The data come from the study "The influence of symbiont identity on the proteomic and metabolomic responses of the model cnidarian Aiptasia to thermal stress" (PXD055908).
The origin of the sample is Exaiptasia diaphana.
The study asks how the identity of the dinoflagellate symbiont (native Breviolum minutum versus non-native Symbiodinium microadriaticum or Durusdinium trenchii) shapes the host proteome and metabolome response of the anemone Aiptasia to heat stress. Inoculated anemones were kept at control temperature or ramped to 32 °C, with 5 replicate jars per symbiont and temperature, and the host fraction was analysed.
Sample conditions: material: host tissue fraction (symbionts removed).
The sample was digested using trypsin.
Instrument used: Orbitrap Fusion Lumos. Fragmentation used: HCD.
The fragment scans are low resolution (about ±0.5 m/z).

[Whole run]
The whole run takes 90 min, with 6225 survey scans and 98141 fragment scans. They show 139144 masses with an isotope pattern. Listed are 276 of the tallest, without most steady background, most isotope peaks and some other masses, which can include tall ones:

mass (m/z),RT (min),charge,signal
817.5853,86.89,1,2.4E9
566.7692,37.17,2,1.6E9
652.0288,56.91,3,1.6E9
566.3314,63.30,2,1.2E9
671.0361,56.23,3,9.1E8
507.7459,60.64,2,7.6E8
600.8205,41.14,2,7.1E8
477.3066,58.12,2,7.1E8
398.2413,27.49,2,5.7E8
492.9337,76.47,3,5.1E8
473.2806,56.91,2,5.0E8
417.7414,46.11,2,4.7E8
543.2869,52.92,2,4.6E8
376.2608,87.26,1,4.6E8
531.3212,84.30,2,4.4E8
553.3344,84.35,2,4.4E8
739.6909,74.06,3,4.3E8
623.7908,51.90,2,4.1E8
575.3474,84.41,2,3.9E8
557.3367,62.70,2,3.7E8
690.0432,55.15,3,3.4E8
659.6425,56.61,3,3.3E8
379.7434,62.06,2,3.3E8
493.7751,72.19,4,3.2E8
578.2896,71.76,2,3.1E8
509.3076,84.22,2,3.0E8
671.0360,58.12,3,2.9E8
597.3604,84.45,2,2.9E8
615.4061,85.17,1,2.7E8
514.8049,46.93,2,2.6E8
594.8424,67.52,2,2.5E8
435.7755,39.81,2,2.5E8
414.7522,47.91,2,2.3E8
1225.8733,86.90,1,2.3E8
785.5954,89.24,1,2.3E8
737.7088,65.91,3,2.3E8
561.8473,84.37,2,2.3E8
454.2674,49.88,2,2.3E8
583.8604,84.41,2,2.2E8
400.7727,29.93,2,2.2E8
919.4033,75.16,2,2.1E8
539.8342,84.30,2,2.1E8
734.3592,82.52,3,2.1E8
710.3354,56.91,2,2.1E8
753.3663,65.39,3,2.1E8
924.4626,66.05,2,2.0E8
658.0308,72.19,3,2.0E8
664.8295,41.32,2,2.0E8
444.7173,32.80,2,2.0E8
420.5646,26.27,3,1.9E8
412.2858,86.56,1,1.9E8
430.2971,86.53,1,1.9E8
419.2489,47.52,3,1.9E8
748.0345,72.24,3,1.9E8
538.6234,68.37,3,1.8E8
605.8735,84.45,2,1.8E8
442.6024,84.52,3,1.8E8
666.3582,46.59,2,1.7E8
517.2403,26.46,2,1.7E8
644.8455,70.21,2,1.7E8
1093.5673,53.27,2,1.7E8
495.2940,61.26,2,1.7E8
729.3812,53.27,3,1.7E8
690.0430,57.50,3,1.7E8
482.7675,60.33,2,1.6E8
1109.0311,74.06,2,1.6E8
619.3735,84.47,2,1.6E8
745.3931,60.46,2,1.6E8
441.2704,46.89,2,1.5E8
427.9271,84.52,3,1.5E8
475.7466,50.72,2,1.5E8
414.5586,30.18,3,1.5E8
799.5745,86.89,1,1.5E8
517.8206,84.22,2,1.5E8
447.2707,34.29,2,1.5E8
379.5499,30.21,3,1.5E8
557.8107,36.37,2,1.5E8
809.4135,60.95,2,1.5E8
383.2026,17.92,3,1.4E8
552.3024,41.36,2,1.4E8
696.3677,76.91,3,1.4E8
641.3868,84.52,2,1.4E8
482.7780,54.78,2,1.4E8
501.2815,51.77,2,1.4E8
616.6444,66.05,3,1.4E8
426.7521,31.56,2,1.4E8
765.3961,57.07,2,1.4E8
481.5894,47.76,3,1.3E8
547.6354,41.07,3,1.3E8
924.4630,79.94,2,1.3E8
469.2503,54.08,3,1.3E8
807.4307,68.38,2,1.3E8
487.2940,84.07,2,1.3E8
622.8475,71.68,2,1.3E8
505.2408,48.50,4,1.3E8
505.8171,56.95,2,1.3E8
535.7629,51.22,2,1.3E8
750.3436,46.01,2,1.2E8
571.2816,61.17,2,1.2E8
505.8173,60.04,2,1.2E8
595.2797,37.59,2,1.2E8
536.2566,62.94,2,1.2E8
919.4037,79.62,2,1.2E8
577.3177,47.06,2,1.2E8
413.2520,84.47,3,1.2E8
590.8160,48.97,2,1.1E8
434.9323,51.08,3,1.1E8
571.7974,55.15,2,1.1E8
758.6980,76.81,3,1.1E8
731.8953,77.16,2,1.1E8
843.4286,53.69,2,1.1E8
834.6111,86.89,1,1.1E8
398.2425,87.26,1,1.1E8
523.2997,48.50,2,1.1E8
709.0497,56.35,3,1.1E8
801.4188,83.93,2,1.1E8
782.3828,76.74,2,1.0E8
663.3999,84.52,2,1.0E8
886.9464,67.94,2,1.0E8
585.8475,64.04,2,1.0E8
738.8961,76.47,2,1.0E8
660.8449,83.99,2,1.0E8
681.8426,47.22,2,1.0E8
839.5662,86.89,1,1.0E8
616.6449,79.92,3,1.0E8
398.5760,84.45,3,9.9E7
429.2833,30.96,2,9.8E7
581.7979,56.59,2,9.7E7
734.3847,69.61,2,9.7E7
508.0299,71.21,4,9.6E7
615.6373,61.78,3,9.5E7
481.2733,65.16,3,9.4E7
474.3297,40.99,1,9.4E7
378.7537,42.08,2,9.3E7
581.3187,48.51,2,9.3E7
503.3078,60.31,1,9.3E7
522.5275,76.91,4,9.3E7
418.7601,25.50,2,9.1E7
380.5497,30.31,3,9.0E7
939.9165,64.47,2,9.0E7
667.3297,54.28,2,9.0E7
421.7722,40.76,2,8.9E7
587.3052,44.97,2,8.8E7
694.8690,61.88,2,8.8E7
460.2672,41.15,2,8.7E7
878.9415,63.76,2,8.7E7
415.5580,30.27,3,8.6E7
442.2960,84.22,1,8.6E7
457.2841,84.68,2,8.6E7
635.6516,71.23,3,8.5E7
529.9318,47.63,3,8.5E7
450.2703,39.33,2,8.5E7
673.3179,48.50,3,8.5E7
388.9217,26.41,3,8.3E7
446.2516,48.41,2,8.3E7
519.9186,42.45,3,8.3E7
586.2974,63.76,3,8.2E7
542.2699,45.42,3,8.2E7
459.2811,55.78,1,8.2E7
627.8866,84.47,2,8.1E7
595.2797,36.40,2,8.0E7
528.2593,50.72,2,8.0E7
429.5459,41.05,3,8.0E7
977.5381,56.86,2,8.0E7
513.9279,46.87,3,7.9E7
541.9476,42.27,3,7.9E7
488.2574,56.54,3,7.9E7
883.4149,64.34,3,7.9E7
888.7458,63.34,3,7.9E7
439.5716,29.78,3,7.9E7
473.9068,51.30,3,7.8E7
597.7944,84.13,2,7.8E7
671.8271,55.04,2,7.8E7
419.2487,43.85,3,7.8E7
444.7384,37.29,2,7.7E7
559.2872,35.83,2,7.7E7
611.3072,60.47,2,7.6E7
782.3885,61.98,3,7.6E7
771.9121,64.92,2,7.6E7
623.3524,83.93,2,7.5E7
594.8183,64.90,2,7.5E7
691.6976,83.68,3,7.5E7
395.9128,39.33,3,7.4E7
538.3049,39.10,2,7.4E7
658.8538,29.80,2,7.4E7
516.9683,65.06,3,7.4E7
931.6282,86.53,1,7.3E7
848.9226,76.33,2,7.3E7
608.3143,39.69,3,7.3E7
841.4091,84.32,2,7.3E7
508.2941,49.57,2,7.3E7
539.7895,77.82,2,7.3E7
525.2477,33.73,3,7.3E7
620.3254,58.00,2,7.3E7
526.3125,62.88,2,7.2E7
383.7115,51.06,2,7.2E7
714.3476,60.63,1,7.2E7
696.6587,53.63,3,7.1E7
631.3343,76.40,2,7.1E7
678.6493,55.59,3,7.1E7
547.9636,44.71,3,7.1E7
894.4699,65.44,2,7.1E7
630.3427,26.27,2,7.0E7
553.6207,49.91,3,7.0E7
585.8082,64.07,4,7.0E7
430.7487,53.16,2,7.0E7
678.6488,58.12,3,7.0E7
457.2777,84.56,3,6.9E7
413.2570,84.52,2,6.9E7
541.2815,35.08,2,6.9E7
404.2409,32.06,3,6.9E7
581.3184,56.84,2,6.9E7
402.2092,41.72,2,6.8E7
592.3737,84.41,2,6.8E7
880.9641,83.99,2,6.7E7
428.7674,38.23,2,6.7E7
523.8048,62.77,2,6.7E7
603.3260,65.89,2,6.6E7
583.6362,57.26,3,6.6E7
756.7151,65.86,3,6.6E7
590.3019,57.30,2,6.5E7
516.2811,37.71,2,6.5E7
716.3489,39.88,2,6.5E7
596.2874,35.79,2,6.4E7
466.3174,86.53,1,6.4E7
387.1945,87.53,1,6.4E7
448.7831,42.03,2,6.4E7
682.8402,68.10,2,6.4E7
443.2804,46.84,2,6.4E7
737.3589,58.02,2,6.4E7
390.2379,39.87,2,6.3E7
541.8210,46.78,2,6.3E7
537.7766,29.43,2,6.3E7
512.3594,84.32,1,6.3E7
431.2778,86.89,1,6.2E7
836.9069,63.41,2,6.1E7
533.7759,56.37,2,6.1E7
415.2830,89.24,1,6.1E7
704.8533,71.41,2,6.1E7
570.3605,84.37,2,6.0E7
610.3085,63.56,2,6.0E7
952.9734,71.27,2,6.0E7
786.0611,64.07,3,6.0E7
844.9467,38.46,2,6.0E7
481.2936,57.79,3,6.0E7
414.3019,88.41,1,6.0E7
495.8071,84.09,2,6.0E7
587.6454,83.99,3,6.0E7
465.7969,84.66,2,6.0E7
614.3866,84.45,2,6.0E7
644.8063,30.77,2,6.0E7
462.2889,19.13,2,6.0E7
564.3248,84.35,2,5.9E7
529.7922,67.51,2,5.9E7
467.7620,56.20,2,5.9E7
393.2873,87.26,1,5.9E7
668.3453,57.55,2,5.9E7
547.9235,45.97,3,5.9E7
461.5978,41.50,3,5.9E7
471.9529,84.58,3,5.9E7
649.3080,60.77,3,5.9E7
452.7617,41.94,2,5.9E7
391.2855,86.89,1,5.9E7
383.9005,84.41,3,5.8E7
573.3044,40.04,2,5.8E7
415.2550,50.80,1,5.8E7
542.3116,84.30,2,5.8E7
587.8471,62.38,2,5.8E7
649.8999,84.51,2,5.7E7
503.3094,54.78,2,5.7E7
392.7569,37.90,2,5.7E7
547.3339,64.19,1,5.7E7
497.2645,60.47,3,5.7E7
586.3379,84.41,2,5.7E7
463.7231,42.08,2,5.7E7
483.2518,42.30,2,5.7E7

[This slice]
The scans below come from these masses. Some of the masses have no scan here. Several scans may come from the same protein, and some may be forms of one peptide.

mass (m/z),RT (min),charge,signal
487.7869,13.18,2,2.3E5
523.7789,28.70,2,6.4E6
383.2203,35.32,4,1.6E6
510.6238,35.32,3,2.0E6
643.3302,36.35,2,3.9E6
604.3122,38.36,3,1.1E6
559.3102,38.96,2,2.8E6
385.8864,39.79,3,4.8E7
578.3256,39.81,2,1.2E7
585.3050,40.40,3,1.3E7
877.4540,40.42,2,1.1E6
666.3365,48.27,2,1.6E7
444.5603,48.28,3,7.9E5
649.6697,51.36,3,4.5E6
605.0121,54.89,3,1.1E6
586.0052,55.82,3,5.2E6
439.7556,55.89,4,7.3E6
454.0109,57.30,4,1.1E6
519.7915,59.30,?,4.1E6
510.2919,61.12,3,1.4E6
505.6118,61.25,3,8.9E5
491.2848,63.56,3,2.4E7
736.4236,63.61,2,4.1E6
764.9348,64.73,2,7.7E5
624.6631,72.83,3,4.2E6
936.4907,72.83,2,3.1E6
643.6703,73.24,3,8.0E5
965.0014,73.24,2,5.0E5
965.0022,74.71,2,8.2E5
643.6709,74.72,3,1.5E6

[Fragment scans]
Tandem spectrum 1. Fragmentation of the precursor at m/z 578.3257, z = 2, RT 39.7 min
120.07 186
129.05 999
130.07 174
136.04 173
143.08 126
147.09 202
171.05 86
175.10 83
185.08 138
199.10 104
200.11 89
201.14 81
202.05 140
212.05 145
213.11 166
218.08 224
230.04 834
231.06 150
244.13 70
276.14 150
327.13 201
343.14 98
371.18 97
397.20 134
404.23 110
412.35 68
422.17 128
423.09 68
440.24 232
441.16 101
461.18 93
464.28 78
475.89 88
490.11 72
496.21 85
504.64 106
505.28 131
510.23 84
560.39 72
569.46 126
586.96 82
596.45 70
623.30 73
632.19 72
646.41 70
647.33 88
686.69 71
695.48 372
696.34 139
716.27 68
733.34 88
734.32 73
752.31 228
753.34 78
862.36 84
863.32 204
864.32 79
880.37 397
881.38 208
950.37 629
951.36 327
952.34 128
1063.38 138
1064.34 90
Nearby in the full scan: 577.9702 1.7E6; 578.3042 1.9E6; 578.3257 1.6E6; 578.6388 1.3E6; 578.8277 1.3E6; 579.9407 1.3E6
Assignment: FKQELLSYK (0.99)
Marked peaks: 129.05 y1-H2O+; 136.04 imm Y; 147.09 y1+; 276.14 b2+; 397.20 y3+; 404.23 b3+; 510.23 y4+; 569.46 prec-H2O++; 623.30 y5+; 646.41 b5+; 752.31 y6+; 753.34 y6+ isotope; 880.37 y7+; 881.38 y7+ isotope

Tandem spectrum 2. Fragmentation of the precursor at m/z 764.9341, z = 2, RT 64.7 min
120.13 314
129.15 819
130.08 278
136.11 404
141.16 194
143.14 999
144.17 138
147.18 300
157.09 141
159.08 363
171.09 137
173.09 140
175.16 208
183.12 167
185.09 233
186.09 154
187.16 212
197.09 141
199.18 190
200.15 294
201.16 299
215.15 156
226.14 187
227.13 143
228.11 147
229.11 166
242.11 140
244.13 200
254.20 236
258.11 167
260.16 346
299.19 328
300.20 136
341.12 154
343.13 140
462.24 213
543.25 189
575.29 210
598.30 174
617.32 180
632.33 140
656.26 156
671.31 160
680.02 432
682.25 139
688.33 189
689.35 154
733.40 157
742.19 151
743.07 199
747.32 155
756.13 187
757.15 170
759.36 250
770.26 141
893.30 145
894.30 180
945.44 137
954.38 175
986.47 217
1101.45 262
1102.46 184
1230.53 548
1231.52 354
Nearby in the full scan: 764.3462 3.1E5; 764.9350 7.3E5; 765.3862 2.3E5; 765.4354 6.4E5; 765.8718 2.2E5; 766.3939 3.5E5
Assignment: [Carbamidomethyl]-LKEDNLALLSDLK (0.90)
Marked peaks: 129.15 y1-H2O+; 143.14 a1+; 147.18 y1+; 171.09 b1+; 242.11 y2-H2O+; 260.16 y2+; 299.19 b2+; 462.24 y4+; 543.25 b4+; 575.29 y5+; 680.02 y12++; 688.33 y6+; 756.13 prec-H2O++; 759.36 y7+; 770.26 b6+; 954.38 b8+; 986.47 y9+; 1101.45 y10+; 1102.46 y10+ isotope; 1230.53 y11+; 1231.52 y11+ isotope

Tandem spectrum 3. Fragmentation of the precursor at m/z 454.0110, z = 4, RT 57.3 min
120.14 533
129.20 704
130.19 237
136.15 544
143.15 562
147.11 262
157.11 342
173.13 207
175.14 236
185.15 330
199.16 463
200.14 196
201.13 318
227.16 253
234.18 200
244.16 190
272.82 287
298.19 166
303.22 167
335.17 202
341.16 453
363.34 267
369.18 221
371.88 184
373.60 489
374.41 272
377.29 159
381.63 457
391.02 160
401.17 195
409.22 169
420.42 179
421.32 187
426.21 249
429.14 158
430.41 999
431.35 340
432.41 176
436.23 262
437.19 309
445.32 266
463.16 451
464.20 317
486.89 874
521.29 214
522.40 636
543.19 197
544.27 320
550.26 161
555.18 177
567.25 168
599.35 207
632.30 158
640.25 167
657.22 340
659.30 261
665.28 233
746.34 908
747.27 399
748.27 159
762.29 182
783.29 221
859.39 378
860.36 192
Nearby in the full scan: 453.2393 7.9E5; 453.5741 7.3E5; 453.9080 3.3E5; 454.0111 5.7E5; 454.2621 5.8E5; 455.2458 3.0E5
Assignment: [Carbamidomethyl]-LKEDNLALLSDLKQR (0.45) / LKE[Carbamidomethyl]DNLALLSDLKQR (0.15) / LKED[Carbamidomethyl]NLALLSDLKQR (0.10)
Marked peaks for the leading candidate: 157.11 y1-H2O+; 175.14 y1+; 303.22 y2+; 373.60 y6++; 421.32 b7++ or y7-H2O++; 430.41 y7++; 486.89 y8++; 522.40 y9++; 543.19 b4+; 544.27 y4+; 640.25 b5-NH3+; 657.22 b5+; 659.30 y5+; 746.34 y6+; 747.27 y6+ isotope; 859.39 y7+; 860.36 y7+ isotope

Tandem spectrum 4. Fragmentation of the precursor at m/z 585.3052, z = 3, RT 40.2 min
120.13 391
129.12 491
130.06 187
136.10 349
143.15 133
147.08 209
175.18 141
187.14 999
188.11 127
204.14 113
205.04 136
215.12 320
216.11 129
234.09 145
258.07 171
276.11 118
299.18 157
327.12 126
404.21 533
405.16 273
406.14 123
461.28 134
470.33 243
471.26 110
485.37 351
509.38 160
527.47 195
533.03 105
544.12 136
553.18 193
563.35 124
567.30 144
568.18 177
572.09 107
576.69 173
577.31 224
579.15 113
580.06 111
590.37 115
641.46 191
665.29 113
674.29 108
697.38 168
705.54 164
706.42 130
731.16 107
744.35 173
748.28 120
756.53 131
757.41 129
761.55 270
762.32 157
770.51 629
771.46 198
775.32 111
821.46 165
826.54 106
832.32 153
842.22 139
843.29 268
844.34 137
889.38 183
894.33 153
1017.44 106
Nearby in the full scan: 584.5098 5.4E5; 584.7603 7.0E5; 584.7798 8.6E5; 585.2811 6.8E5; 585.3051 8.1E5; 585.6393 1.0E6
Assignment: TLEETYKNTNVNLSK (0.99)
Marked peaks: 129.12 y1-H2O+; 136.10 imm Y; 147.08 y1+; 187.14 a2+; 215.12 b2+; 234.09 y2+; 461.28 y4+; 509.38 y9++; 641.46 y11++; 674.29 y6+; 770.51 y13++; 775.32 y7+; 889.38 y8+; 1017.44 y9+

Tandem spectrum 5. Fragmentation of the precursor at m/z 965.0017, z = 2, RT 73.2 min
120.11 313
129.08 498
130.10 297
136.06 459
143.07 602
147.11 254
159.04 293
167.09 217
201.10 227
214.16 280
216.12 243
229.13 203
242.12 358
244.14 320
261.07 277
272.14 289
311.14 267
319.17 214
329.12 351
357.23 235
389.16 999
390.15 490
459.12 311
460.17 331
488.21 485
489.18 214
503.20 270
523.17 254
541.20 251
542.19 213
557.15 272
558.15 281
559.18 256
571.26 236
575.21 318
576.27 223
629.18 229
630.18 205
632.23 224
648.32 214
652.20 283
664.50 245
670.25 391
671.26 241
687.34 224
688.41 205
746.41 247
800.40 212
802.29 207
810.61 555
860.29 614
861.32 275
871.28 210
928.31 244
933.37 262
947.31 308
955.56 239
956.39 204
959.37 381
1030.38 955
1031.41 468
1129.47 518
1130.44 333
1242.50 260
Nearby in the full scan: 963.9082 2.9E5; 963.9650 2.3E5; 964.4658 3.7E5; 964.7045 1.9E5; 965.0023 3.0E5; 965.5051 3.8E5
Assignment: QSLQTELVAVNNELAD[Carbamidomethyl]K (0.90)
Marked peaks: 129.08 y1-H2O+; 147.11 y1+; 216.12 b2+; 311.14 b3-H2O+; 319.17 y2+; 329.12 b3+; 390.15 y3+; 503.20 y4+; 541.20 b5-NH3+; 558.15 b5+; 632.23 y5+; 670.25 b6-NH3+; 687.34 b6+; 746.41 y6+; 800.40 b7+; 860.29 y7+; 861.32 y7+ isotope; 959.37 y8+; 1030.38 y9+; 1031.41 y9+ isotope; 1129.47 y10+; 1130.44 y10+ isotope; 1242.50 y11+

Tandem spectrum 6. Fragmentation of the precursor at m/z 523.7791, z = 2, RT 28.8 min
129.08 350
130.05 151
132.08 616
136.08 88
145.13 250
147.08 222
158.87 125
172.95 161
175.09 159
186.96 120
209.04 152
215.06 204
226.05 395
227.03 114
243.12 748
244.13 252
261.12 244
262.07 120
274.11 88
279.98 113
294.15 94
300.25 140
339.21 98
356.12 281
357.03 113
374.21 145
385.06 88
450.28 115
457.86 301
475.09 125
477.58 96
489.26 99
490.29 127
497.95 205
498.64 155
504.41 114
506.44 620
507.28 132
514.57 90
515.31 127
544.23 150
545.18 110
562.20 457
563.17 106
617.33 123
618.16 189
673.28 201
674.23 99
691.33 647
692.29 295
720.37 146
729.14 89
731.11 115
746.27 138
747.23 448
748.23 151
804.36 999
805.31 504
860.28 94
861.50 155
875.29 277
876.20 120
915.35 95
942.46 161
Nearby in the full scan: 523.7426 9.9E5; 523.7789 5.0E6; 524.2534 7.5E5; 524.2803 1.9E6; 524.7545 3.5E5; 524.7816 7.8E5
Assignment: NQLESTLNK (0.99)
Marked peaks: 129.08 y1-H2O+; 147.08 y1+; 215.06 a2+; 226.05 b2-NH3+; 243.12 b2+; 261.12 y2+; 339.21 b3-NH3+; 356.12 b3+; 374.21 y3+; 544.23 y5-H2O+ or a5+; 562.20 y5+; 563.17 y5+ isotope; 673.28 b6+; 674.23 b6+ isotope; 691.33 y6+; 692.29 y6+ isotope; 804.36 y7+; 805.31 y7+ isotope

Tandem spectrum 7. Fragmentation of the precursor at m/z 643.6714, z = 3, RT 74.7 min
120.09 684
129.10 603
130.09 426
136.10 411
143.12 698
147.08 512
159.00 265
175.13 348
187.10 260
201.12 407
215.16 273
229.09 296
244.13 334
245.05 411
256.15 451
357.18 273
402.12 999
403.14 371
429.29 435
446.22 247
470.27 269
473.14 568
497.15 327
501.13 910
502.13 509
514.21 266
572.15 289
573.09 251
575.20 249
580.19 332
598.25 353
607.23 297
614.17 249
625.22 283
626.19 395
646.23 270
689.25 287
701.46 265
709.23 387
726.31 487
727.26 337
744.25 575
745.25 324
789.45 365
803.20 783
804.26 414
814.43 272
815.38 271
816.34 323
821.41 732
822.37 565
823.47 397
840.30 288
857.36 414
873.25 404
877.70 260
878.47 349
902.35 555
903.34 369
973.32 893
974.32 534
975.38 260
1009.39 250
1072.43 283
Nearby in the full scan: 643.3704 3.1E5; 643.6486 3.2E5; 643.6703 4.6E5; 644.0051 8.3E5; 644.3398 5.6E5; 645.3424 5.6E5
Assignment: [Carbamidomethyl]-QSLQTELVAVNNELADK (0.55)
Marked peaks: 147.08 y1+; 245.05 a2+; 446.22 y4+; 514.21 b4+; 575.20 y5+; 689.25 y6+; 744.25 b6+; 745.25 b6+ isotope; 803.20 y7+; 804.26 y7+ isotope; 840.30 b7-NH3+; 857.36 b7+; 902.35 y8+; 903.34 y8+ isotope; 973.32 y9+; 974.32 y9+ isotope; 1009.39 b9-H2O+; 1072.43 y10+

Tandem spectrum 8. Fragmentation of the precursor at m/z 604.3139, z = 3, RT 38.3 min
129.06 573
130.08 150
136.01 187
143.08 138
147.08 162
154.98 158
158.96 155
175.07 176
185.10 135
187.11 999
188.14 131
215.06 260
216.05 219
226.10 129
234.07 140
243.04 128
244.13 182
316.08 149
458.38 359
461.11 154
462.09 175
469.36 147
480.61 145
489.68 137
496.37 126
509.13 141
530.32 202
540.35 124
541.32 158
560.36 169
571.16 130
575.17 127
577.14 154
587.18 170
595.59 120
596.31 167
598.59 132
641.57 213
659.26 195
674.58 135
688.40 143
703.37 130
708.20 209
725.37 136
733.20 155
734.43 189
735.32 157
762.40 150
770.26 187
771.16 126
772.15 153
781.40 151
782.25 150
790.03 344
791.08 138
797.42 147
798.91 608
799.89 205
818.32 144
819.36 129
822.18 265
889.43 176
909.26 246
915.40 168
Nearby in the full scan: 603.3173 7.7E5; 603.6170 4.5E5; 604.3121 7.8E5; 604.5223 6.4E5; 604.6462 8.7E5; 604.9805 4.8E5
Relative to scan 4, this peptide measures about 57.03 Da heavier. Shared peaks include scan 4's b2+, y1+, y2+, y4+, y8+ and y11++. Shifted by that mass, divided by the ion's charge: scan 4's y13++ to 798.91.
Assignment: TLEE[Carbamidomethyl]TYKNTNVNLSK (0.65) / TLE[Carbamidomethyl]ETYKNTNVNLSK (0.15)
Marked peaks for the leading candidate: 129.06 y1-H2O+; 136.01 imm Y; 147.08 y1+; 187.11 a2+; 215.06 b2+; 234.07 y2+; 461.11 y4+; 530.32 b4+; 560.36 y5+; 598.59 prec-H2O+++; 641.57 y11++; 734.43 y12++; 798.91 y13++; 889.43 y8+

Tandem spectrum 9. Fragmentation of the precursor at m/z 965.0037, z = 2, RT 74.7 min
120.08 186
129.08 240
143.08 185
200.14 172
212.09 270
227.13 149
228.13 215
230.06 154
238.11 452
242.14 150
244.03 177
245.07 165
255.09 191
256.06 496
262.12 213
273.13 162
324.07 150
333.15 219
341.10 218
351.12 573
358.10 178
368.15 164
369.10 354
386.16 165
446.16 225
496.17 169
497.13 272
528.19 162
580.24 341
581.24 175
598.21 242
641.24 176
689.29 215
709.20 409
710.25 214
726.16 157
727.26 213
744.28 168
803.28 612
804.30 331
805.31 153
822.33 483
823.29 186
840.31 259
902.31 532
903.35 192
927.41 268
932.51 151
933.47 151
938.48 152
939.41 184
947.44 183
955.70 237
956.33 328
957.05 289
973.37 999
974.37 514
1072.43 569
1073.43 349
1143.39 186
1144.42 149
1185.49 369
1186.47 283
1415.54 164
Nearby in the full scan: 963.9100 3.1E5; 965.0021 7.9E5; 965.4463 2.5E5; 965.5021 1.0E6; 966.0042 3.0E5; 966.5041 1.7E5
Assignment: not identified

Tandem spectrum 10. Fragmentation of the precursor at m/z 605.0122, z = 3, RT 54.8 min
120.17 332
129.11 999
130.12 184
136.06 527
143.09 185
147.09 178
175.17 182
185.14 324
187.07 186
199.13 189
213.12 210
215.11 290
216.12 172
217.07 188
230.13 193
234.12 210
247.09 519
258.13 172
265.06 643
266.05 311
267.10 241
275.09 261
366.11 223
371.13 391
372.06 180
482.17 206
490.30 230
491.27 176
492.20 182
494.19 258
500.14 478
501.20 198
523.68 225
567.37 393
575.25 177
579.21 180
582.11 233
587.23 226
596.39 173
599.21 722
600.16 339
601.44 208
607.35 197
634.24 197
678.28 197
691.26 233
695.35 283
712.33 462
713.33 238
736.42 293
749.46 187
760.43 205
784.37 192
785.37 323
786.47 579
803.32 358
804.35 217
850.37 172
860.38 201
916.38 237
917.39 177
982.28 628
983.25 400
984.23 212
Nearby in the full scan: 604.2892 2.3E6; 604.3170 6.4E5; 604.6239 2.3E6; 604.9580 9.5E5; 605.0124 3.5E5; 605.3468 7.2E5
Assignment: LKEDNLALLSD[Carbamidomethyl]LKQR (0.40) / LKEDNLALLSDLK[Carbamidomethyl]QR (0.35)
Marked peaks for the leading candidate: 175.17 y1+; 371.13 b3+; 567.37 y14+++; 582.11 b5-H2O+; 599.21 prec-H2O+++; 607.35 y10++; 695.35 b6-H2O+; 784.37 b7+; 786.47 y13++; 803.32 y6+; 804.35 y6+ isotope; 850.37 y14++; 916.38 y7+; 917.39 y7+ isotope

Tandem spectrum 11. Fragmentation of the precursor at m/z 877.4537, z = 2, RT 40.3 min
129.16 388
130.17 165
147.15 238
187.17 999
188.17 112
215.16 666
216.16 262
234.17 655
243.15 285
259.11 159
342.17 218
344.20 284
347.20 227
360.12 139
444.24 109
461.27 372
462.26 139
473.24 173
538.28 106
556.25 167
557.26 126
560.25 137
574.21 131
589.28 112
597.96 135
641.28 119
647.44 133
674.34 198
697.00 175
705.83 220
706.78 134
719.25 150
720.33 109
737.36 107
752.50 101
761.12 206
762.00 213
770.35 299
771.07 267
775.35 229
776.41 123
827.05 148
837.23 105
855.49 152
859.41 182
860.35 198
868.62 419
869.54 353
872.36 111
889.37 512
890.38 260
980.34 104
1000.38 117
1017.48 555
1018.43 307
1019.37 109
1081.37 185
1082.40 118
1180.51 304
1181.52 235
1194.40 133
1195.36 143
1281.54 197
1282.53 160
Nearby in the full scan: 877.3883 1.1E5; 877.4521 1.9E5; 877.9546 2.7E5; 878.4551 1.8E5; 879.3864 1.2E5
The same neutral mass as scan 4, in a different charge state and at about the same time. Shared peaks include that scan's y1+, y2+, y4+, y6+, y7+, y8+, y9+ and y13++.
Assignment: TLEETYKNTNVNLSK (0.99)
Marked peaks: 129.16 y1-H2O+; 147.15 y1+; 187.17 a2+; 215.16 b2+; 234.17 y2+; 344.20 b3+; 347.20 y3+; 444.24 y4-NH3+; 461.27 y4+; 462.26 y4+ isotope; 473.24 b4+; 556.25 b5-H2O+; 560.25 y5+; 574.21 b5+; 597.96 b10++; 647.44 b11++; 674.34 y6+; 705.83 y12++; 719.25 b6-H2O+; 737.36 b6+; 770.35 y13++; 775.35 y7+; 776.41 y7+ isotope; 827.05 y14++; 868.62 prec-H2O++; 889.37 y8+; 890.38 y8+ isotope; 1017.48 y9+; 1018.43 y9+ isotope; 1180.51 y10+; 1181.52 y10+ isotope; 1194.40 b10+; 1281.54 y11+; 1282.53 y11+ isotope

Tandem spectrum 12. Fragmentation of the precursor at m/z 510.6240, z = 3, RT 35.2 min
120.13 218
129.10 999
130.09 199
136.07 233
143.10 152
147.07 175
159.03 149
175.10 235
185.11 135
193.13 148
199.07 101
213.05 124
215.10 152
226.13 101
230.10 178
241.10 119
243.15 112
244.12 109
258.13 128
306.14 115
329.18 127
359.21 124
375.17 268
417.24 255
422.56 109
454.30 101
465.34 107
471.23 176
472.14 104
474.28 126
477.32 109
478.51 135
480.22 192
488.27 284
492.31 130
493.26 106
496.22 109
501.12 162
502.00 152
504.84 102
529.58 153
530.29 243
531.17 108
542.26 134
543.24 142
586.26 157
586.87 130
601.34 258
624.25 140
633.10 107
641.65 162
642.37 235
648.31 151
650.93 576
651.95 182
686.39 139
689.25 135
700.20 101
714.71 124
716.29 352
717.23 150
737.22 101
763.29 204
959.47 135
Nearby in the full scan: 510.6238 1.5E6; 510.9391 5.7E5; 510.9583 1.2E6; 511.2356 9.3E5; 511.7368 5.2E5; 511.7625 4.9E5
Assignment: TKELVDKDAIIER (0.99)
Marked peaks: 175.10 y1+; 213.05 b2-NH3+; 230.10 b2+; 359.21 b3+; 417.24 y3+; 465.34 b8++; 480.22 y8++; 504.84 prec-H2O+++; 530.29 y4+; 531.17 y4+ isotope; 586.26 y10++; 601.34 y5+; 650.93 y11++; 686.39 b6+; 716.29 y6+; 717.23 y6+ isotope; 959.47 y8+

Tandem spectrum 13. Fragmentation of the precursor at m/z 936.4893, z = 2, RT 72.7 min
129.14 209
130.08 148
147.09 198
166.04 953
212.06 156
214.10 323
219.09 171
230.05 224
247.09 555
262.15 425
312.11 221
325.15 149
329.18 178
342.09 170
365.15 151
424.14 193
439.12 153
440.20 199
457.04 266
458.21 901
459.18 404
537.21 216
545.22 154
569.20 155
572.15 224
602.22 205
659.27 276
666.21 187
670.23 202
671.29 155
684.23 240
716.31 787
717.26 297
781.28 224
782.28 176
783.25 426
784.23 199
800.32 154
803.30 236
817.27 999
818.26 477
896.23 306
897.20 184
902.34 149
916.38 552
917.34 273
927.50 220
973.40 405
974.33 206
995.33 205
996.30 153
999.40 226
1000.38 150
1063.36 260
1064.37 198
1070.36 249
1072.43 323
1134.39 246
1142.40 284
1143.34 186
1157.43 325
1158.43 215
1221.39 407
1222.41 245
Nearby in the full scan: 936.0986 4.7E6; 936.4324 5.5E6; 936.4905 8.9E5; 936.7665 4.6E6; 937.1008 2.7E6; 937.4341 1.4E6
Compared with scan 5, this peptide measures about 57.02 Da lighter. Recurring here: that scan's b3+, b7+ and y1+. Moved by the same mass: that scan's y2+ to 262.15, y7+ to 803.30, y8+ to 902.34, y9+ to 973.40, y10+ to 1072.43.
Assignment: QSLQTELVAVNNELADK (0.99)
Marked peaks: 129.14 y1-H2O+; 147.09 y1+; 262.15 y2+; 312.11 b3-NH3+; 329.18 b3+; 439.12 b4-H2O+; 440.20 b4-NH3+; 457.04 b4+; 659.27 a6+; 670.23 b6-NH3+; 783.25 b7-NH3+; 784.23 b7-NH3+ isotope; 800.32 b7+; 803.30 y7+; 902.34 y8+; 927.50 prec-H2O++; 973.40 y9+; 974.33 y9+ isotope; 1072.43 y10+

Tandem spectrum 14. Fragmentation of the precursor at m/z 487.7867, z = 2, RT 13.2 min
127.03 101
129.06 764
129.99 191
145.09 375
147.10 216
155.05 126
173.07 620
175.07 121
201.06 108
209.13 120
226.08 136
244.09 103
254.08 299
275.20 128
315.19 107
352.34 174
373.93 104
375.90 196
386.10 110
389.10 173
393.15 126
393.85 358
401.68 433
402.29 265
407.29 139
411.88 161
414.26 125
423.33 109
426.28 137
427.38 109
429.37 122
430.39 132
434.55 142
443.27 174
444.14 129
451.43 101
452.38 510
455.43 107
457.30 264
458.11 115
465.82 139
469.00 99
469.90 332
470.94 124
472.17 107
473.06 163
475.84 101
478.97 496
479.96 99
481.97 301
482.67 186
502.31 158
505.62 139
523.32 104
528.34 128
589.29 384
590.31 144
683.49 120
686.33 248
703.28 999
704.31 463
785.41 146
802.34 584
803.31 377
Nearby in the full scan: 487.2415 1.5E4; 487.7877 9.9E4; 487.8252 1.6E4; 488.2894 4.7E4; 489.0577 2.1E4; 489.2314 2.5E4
Assignment: ATVNSLNKK (0.99)
Marked peaks: 129.06 y1-H2O+; 145.09 a2+; 147.10 y1+; 155.05 b2-H2O+; 173.07 b2+; 244.09 a3+; 254.08 b3-H2O+; 275.20 y2+; 352.34 y6++; 386.10 b4+; 389.10 y3+; 401.68 y7++; 452.38 y8++; 473.06 b5+; 478.97 prec-H2O++; 502.31 y4+; 589.29 y5+; 590.31 y5+ isotope; 703.28 y6+; 704.31 y6+ isotope; 802.34 y7+; 803.31 y7+ isotope

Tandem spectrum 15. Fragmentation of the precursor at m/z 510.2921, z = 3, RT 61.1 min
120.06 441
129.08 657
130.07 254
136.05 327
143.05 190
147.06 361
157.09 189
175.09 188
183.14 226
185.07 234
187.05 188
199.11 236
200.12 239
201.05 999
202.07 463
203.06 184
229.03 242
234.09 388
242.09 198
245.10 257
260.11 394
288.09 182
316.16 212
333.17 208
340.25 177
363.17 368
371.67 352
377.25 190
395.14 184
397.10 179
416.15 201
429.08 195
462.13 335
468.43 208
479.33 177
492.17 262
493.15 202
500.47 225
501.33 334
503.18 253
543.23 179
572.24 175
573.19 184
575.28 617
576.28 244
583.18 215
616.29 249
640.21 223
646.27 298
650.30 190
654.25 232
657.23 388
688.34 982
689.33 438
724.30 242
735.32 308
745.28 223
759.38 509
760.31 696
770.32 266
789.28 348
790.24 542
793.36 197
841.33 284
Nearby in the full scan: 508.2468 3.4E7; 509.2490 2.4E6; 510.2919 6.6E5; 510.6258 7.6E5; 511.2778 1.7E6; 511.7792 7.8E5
Assignment: [Carbamidomethyl]-LKEDNLALLSDLK (0.30) / LKE[Carbamidomethyl]DNLALLSDLK (0.20) / LKED[Carbamidomethyl]NLALLSDLK (0.20)
Marked peaks for the leading candidate: 129.08 y1-H2O+; 143.05 a1+; 147.06 y1+; 242.09 y2-H2O+; 260.11 y2+; 288.09 y5++; 462.13 y4+; 543.23 b4+; 575.28 y5+; 576.28 y5+ isotope; 616.29 y11++; 640.21 b5-NH3+; 657.23 b5+; 688.34 y6+; 689.33 y6+ isotope; 759.38 y7+; 770.32 b6+; 841.33 b7+

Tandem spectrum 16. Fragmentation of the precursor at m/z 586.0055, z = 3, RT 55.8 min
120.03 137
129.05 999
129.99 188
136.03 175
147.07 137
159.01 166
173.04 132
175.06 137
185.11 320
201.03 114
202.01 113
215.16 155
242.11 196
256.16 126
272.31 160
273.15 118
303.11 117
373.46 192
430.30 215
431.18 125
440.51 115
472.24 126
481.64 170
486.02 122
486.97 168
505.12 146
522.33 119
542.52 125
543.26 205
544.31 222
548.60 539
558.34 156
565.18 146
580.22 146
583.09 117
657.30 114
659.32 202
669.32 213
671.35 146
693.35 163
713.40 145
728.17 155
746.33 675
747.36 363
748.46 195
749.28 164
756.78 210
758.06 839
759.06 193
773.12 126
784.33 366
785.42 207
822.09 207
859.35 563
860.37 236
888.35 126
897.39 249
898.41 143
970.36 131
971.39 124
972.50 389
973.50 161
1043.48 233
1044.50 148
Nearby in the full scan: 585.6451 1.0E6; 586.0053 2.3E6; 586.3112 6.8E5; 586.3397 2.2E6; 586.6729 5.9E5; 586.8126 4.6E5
Assignment: LKEDNLALLSDLKQR (0.99)
Marked peaks: 175.06 y1+; 242.11 b2+; 303.11 y2+; 430.30 y7++; 431.18 y3+; 486.97 y8++; 522.33 y9++; 544.31 y4+; 548.60 y14+++; 580.22 prec-H2O+++; 659.32 y5+; 693.35 y12++; 713.40 b6+; 746.33 y6+; 747.36 y6+ isotope; 758.06 y13++; 784.33 b7+; 785.42 b7+ isotope; 822.09 y14++; 859.35 y7+; 860.37 y7+ isotope; 897.39 b8+; 898.41 b8+ isotope; 972.50 y8+; 973.50 y8+ isotope; 1043.48 y9+; 1044.50 y9+ isotope

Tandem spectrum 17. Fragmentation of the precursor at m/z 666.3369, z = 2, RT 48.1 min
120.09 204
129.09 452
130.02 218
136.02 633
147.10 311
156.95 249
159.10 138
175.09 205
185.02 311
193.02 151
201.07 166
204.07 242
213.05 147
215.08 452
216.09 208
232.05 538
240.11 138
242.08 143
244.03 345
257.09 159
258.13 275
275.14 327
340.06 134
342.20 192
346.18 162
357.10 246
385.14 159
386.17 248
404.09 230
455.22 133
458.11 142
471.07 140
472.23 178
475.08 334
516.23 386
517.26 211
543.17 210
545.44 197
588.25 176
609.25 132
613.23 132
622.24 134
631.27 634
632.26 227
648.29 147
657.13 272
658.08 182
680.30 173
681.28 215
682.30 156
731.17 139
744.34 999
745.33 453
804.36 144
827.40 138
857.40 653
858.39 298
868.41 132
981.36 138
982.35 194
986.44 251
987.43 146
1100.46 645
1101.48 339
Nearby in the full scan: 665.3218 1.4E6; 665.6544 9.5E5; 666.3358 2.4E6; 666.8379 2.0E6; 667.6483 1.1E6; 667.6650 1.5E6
Assignment: AC[Carbamidomethyl]NEILDLQQK (0.99)
Marked peaks: 129.09 y1-H2O+; 147.10 y1+; 204.07 a2+; 232.05 b2+; 257.09 y2-H2O+; 275.14 y2+; 346.18 b3+; 385.14 y3-H2O+; 386.17 y3-NH3+; 458.11 b4-NH3+; 475.08 b4+; 516.23 y4+; 588.25 b5+; 613.23 y5-H2O+; 631.27 y5+; 632.26 y5+ isotope; 657.13 prec-H2O++; 744.34 y6+; 745.33 y6+ isotope; 857.40 y7+; 858.39 y7+ isotope; 986.44 y8+; 987.43 y8+ isotope; 1100.46 y9+; 1101.48 y9+ isotope

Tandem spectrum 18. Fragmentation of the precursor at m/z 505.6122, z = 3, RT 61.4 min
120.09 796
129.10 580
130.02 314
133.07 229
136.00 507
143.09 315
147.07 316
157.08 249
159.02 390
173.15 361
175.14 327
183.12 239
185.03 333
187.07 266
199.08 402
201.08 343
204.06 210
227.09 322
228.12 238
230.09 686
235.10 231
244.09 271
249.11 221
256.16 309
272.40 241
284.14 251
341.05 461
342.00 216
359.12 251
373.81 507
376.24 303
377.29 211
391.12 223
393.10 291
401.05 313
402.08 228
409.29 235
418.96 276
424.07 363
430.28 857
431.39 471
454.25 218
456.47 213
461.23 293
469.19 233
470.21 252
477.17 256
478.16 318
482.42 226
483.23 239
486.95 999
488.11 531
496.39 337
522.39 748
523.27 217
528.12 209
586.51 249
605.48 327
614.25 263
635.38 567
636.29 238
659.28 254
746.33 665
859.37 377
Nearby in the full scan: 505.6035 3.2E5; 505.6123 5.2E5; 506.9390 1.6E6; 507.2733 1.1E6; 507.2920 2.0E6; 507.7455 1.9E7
Relative to scan 16, this peptide measures about 241.18 Da lighter. Shared peaks include scan 16's y1+, y5+, y6+, y7+, y7++, y8++ and y9++.
Assignment: EDNLALLSDLKQR (0.99)
Marked peaks: 157.08 y1-H2O+; 175.14 y1+; 359.12 b3+; 373.81 y6++; 430.28 y7++; 454.25 b4-H2O+; 486.95 y8++; 522.39 y9++; 659.28 y5+; 746.33 y6+; 859.37 y7+

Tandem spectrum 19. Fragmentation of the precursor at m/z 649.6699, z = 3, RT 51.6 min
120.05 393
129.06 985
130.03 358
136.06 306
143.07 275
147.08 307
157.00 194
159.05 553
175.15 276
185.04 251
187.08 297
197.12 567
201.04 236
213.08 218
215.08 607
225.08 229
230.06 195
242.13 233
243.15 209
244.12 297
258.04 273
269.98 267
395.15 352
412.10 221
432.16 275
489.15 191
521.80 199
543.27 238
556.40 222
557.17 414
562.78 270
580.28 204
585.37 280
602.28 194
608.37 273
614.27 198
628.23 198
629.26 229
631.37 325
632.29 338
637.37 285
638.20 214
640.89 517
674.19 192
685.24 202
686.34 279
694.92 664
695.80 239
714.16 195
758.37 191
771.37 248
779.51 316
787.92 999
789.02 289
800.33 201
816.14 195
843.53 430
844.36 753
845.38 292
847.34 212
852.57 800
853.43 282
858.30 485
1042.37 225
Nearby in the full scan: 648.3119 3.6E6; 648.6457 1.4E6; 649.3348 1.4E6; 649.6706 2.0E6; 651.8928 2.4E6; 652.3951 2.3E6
Assignment: EIEWDNALKENESLKK via the M+1 peak (0.99)
Marked peaks: 129.06 y1-H2O+; 147.08 y1+; 159.05 imm W; 215.08 a2+; 225.08 b2-H2O+; 580.28 y10++; 637.37 y11++; 694.92 y12++; 787.92 y13++; 847.34 y7+; 852.57 y14++; 858.30 b7+

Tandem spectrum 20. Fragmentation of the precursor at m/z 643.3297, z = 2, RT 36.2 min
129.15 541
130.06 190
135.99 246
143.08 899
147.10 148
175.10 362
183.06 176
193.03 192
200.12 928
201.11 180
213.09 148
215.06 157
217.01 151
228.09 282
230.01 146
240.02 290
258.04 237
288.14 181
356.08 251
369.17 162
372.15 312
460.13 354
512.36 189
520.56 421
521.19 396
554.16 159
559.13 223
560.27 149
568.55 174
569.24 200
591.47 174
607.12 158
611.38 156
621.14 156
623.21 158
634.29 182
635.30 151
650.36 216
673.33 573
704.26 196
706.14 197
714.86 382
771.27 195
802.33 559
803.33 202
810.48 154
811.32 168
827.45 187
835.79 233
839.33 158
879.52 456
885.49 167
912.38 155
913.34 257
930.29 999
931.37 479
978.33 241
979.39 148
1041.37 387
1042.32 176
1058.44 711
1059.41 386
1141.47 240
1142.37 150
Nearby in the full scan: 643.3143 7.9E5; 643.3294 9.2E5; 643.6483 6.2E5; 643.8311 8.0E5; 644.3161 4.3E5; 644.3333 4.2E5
Assignment: NLQQENVD[Carbamidomethyl]LR (0.90)
Marked peaks: 175.10 y1+; 200.12 a2+; 228.09 b2+; 288.14 y2+; 356.08 b3+; 460.13 y3+; 559.13 y4+; 634.29 prec-H2O++; 673.33 y5+; 802.33 y6+; 803.33 y6+ isotope; 912.38 y7-H2O+; 913.34 y7-NH3+; 930.29 y7+; 931.37 y7+ isotope; 1058.44 y8+; 1059.41 y8+ isotope

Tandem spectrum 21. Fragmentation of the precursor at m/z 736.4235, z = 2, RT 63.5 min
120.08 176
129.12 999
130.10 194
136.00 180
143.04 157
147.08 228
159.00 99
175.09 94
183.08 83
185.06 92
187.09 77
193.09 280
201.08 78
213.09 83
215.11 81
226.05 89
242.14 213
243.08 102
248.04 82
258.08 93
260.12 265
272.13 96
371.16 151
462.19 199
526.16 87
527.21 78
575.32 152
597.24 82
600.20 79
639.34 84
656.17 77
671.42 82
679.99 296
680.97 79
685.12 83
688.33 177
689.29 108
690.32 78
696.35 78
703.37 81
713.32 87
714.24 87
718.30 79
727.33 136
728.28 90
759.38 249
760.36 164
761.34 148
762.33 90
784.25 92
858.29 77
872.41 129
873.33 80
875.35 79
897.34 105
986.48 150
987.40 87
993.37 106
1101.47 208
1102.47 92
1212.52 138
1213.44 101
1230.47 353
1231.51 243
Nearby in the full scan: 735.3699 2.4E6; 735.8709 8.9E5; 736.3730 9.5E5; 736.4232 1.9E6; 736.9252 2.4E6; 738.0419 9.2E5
Compared with scan 2, the neutral mass is about 57.02 Da lighter. Recurring here: that scan's y4+, y5+, y6+, y7+, y9+, y10+, y11+ and y12++. Shifted by that mass: that scan's b2+ to 242.14, b6+ to 713.32, b8+ to 897.34.
Assignment: LKEDNLALLSDLK (0.99)
Marked peaks: 129.12 y1-H2O+; 147.08 y1+; 242.14 b2+; 260.12 y2+; 371.16 b3+; 462.19 y4+; 575.32 y5+; 600.20 b5+; 679.99 y12++; 688.33 y6+; 696.35 b6-NH3+; 713.32 b6+; 727.33 prec-H2O++; 759.38 y7+; 784.25 b7+; 872.41 y8+; 873.33 y8+ isotope; 897.34 b8+; 986.48 y9+; 987.40 y9+ isotope; 1101.47 y10+; 1102.47 y10+ isotope; 1212.52 b11+; 1213.44 b11+ isotope; 1230.47 y11+; 1231.51 y11+ isotope

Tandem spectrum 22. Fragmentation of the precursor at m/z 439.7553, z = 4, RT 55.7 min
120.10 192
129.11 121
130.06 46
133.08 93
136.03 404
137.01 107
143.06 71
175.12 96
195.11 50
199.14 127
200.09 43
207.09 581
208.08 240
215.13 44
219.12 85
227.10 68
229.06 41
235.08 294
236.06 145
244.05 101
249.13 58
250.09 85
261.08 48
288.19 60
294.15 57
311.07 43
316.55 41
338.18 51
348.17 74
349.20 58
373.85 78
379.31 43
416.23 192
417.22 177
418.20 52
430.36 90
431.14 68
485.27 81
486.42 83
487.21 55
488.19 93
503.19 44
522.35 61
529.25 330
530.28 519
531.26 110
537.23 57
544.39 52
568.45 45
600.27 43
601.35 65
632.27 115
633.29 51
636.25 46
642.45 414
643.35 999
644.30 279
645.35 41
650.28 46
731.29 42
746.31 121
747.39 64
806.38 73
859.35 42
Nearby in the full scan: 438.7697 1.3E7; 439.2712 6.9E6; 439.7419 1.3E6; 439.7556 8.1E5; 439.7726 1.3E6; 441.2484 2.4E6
Same neutral mass as scan 16, at another charge and at about the same time. Shared peaks include that scan's y1+, y4+, y6+, y7+ and y7++.
Assignment: LKEDNLALLSDLKQR (0.95)
Marked peaks: 175.12 y1+; 430.36 y7++; 486.42 b4+; 544.39 y4+; 600.27 b5+; 642.45 y5-NH3+; 746.31 y6+; 747.39 y6+ isotope; 859.35 y7+

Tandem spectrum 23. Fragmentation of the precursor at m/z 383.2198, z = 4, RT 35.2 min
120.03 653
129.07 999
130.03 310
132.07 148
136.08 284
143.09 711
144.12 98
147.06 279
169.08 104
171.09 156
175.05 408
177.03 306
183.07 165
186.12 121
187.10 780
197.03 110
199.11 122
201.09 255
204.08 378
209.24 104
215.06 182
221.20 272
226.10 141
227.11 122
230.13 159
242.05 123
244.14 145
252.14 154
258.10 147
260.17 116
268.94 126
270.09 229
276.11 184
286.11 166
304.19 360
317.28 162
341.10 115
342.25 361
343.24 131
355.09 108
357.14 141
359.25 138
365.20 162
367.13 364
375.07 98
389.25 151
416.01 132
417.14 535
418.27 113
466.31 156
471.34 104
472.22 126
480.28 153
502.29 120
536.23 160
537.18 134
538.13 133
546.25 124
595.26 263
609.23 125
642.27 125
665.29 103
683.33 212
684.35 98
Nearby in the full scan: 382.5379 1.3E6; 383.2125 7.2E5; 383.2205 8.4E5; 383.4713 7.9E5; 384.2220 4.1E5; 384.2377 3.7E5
Same neutral mass as scan 12, in a different charge state and at about the same time. Recurring here: scan 12's b2+, y1+, y3+ and y8++.
Assignment: TKELVDKDAIIER (0.99)
Marked peaks: 175.05 y1+; 230.13 b2+; 286.11 y2-H2O+ or b5++; 304.19 y2+; 341.10 b3-H2O+; 417.14 y3+; 418.27 y3+ isotope; 472.22 b4+; 480.28 y8++

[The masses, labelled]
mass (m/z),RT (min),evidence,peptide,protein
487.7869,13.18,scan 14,ATVNSLNKK,Uncharacterized protein (A0A913WWE5)
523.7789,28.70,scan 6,NQLESTLNK,Uncharacterized protein (A0A913WWE5)
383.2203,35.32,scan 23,TKELVDKDAIIER,Uncharacterized protein (A0A913WWE5)
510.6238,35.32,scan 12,TKELVDKDAIIER,Uncharacterized protein (A0A913WWE5)
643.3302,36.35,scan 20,NLQQENVD[Carbamidomethyl]LR,Uncharacterized protein (A0A913WWE5)
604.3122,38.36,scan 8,TLEE[Carbamidomethyl]TYKNTNVNLSK (site uncertain),Uncharacterized protein (A0A913WWE5)
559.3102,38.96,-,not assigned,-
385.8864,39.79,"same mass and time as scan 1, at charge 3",FKQELLSYK,Uncharacterized protein (A0A913WWE5)
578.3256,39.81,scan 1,FKQELLSYK,Uncharacterized protein (A0A913WWE5)
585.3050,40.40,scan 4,TLEETYKNTNVNLSK,Uncharacterized protein (A0A913WWE5)
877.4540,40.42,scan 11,TLEETYKNTNVNLSK,Uncharacterized protein (A0A913WWE5)
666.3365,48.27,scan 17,AC[Carbamidomethyl]NEILDLQQK,Uncharacterized protein (A0A913WWE5)
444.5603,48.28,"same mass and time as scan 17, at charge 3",AC[Carbamidomethyl]NEILDLQQK,Uncharacterized protein (A0A913WWE5)
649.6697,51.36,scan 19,EIEWDNALKENESLKK via the M+1 peak,Uncharacterized protein (A0A913WWE5)
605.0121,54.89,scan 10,LKEDNLALLSD[Carbamidomethyl]LKQR (only a guess),"Uncharacterized protein (A0A913WWE5), if the peptide is right"
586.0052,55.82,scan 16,LKEDNLALLSDLKQR,Uncharacterized protein (A0A913WWE5)
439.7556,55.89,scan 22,LKEDNLALLSDLKQR,Uncharacterized protein (A0A913WWE5)
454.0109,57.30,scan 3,[Carbamidomethyl]-LKEDNLALLSDLKQR (only a guess),"Uncharacterized protein (A0A913WWE5), if the peptide is right"
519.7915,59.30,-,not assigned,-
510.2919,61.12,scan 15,[Carbamidomethyl]-LKEDNLALLSDLK (only a guess),"Uncharacterized protein (A0A913WWE5), if the peptide is right"
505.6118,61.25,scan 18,EDNLALLSDLKQR,Uncharacterized protein (A0A913WWE5)
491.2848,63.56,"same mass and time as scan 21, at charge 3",LKEDNLALLSDLK,Uncharacterized protein (A0A913WWE5)
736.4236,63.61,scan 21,LKEDNLALLSDLK,Uncharacterized protein (A0A913WWE5)
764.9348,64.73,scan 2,[Carbamidomethyl]-LKEDNLALLSDLK,Uncharacterized protein (A0A913WWE5)
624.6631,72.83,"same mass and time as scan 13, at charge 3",QSLQTELVAVNNELADK,Uncharacterized protein (A0A913WWE5)
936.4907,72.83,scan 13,QSLQTELVAVNNELADK,Uncharacterized protein (A0A913WWE5)
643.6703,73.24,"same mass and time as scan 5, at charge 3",QSLQTELVAVNNELAD[Carbamidomethyl]K,Uncharacterized protein (A0A913WWE5)
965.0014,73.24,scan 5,QSLQTELVAVNNELAD[Carbamidomethyl]K,Uncharacterized protein (A0A913WWE5)
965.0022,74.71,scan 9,not assigned,-
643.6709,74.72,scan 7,[Carbamidomethyl]-QSLQTELVAVNNELADK (uncertain),"Uncharacterized protein (A0A913WWE5), if the peptide is right"

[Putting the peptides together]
- Scans 1, 2, 4, 5, 6, 8, 11, 12, 13, 14, 16, 17, 18, 19, 20, 21, 22 and 23: 12 peptides of Uncharacterized protein (A0A913WWE5). These scans cover residues 1118-1132, 1140-1152, 1176-1184, 1187-1201, 1244-1252, 1264-1282, 1298-1330 and 1342-1352 of its 2825 residues. Scans 3, 7, 10 and 15 may belong here too.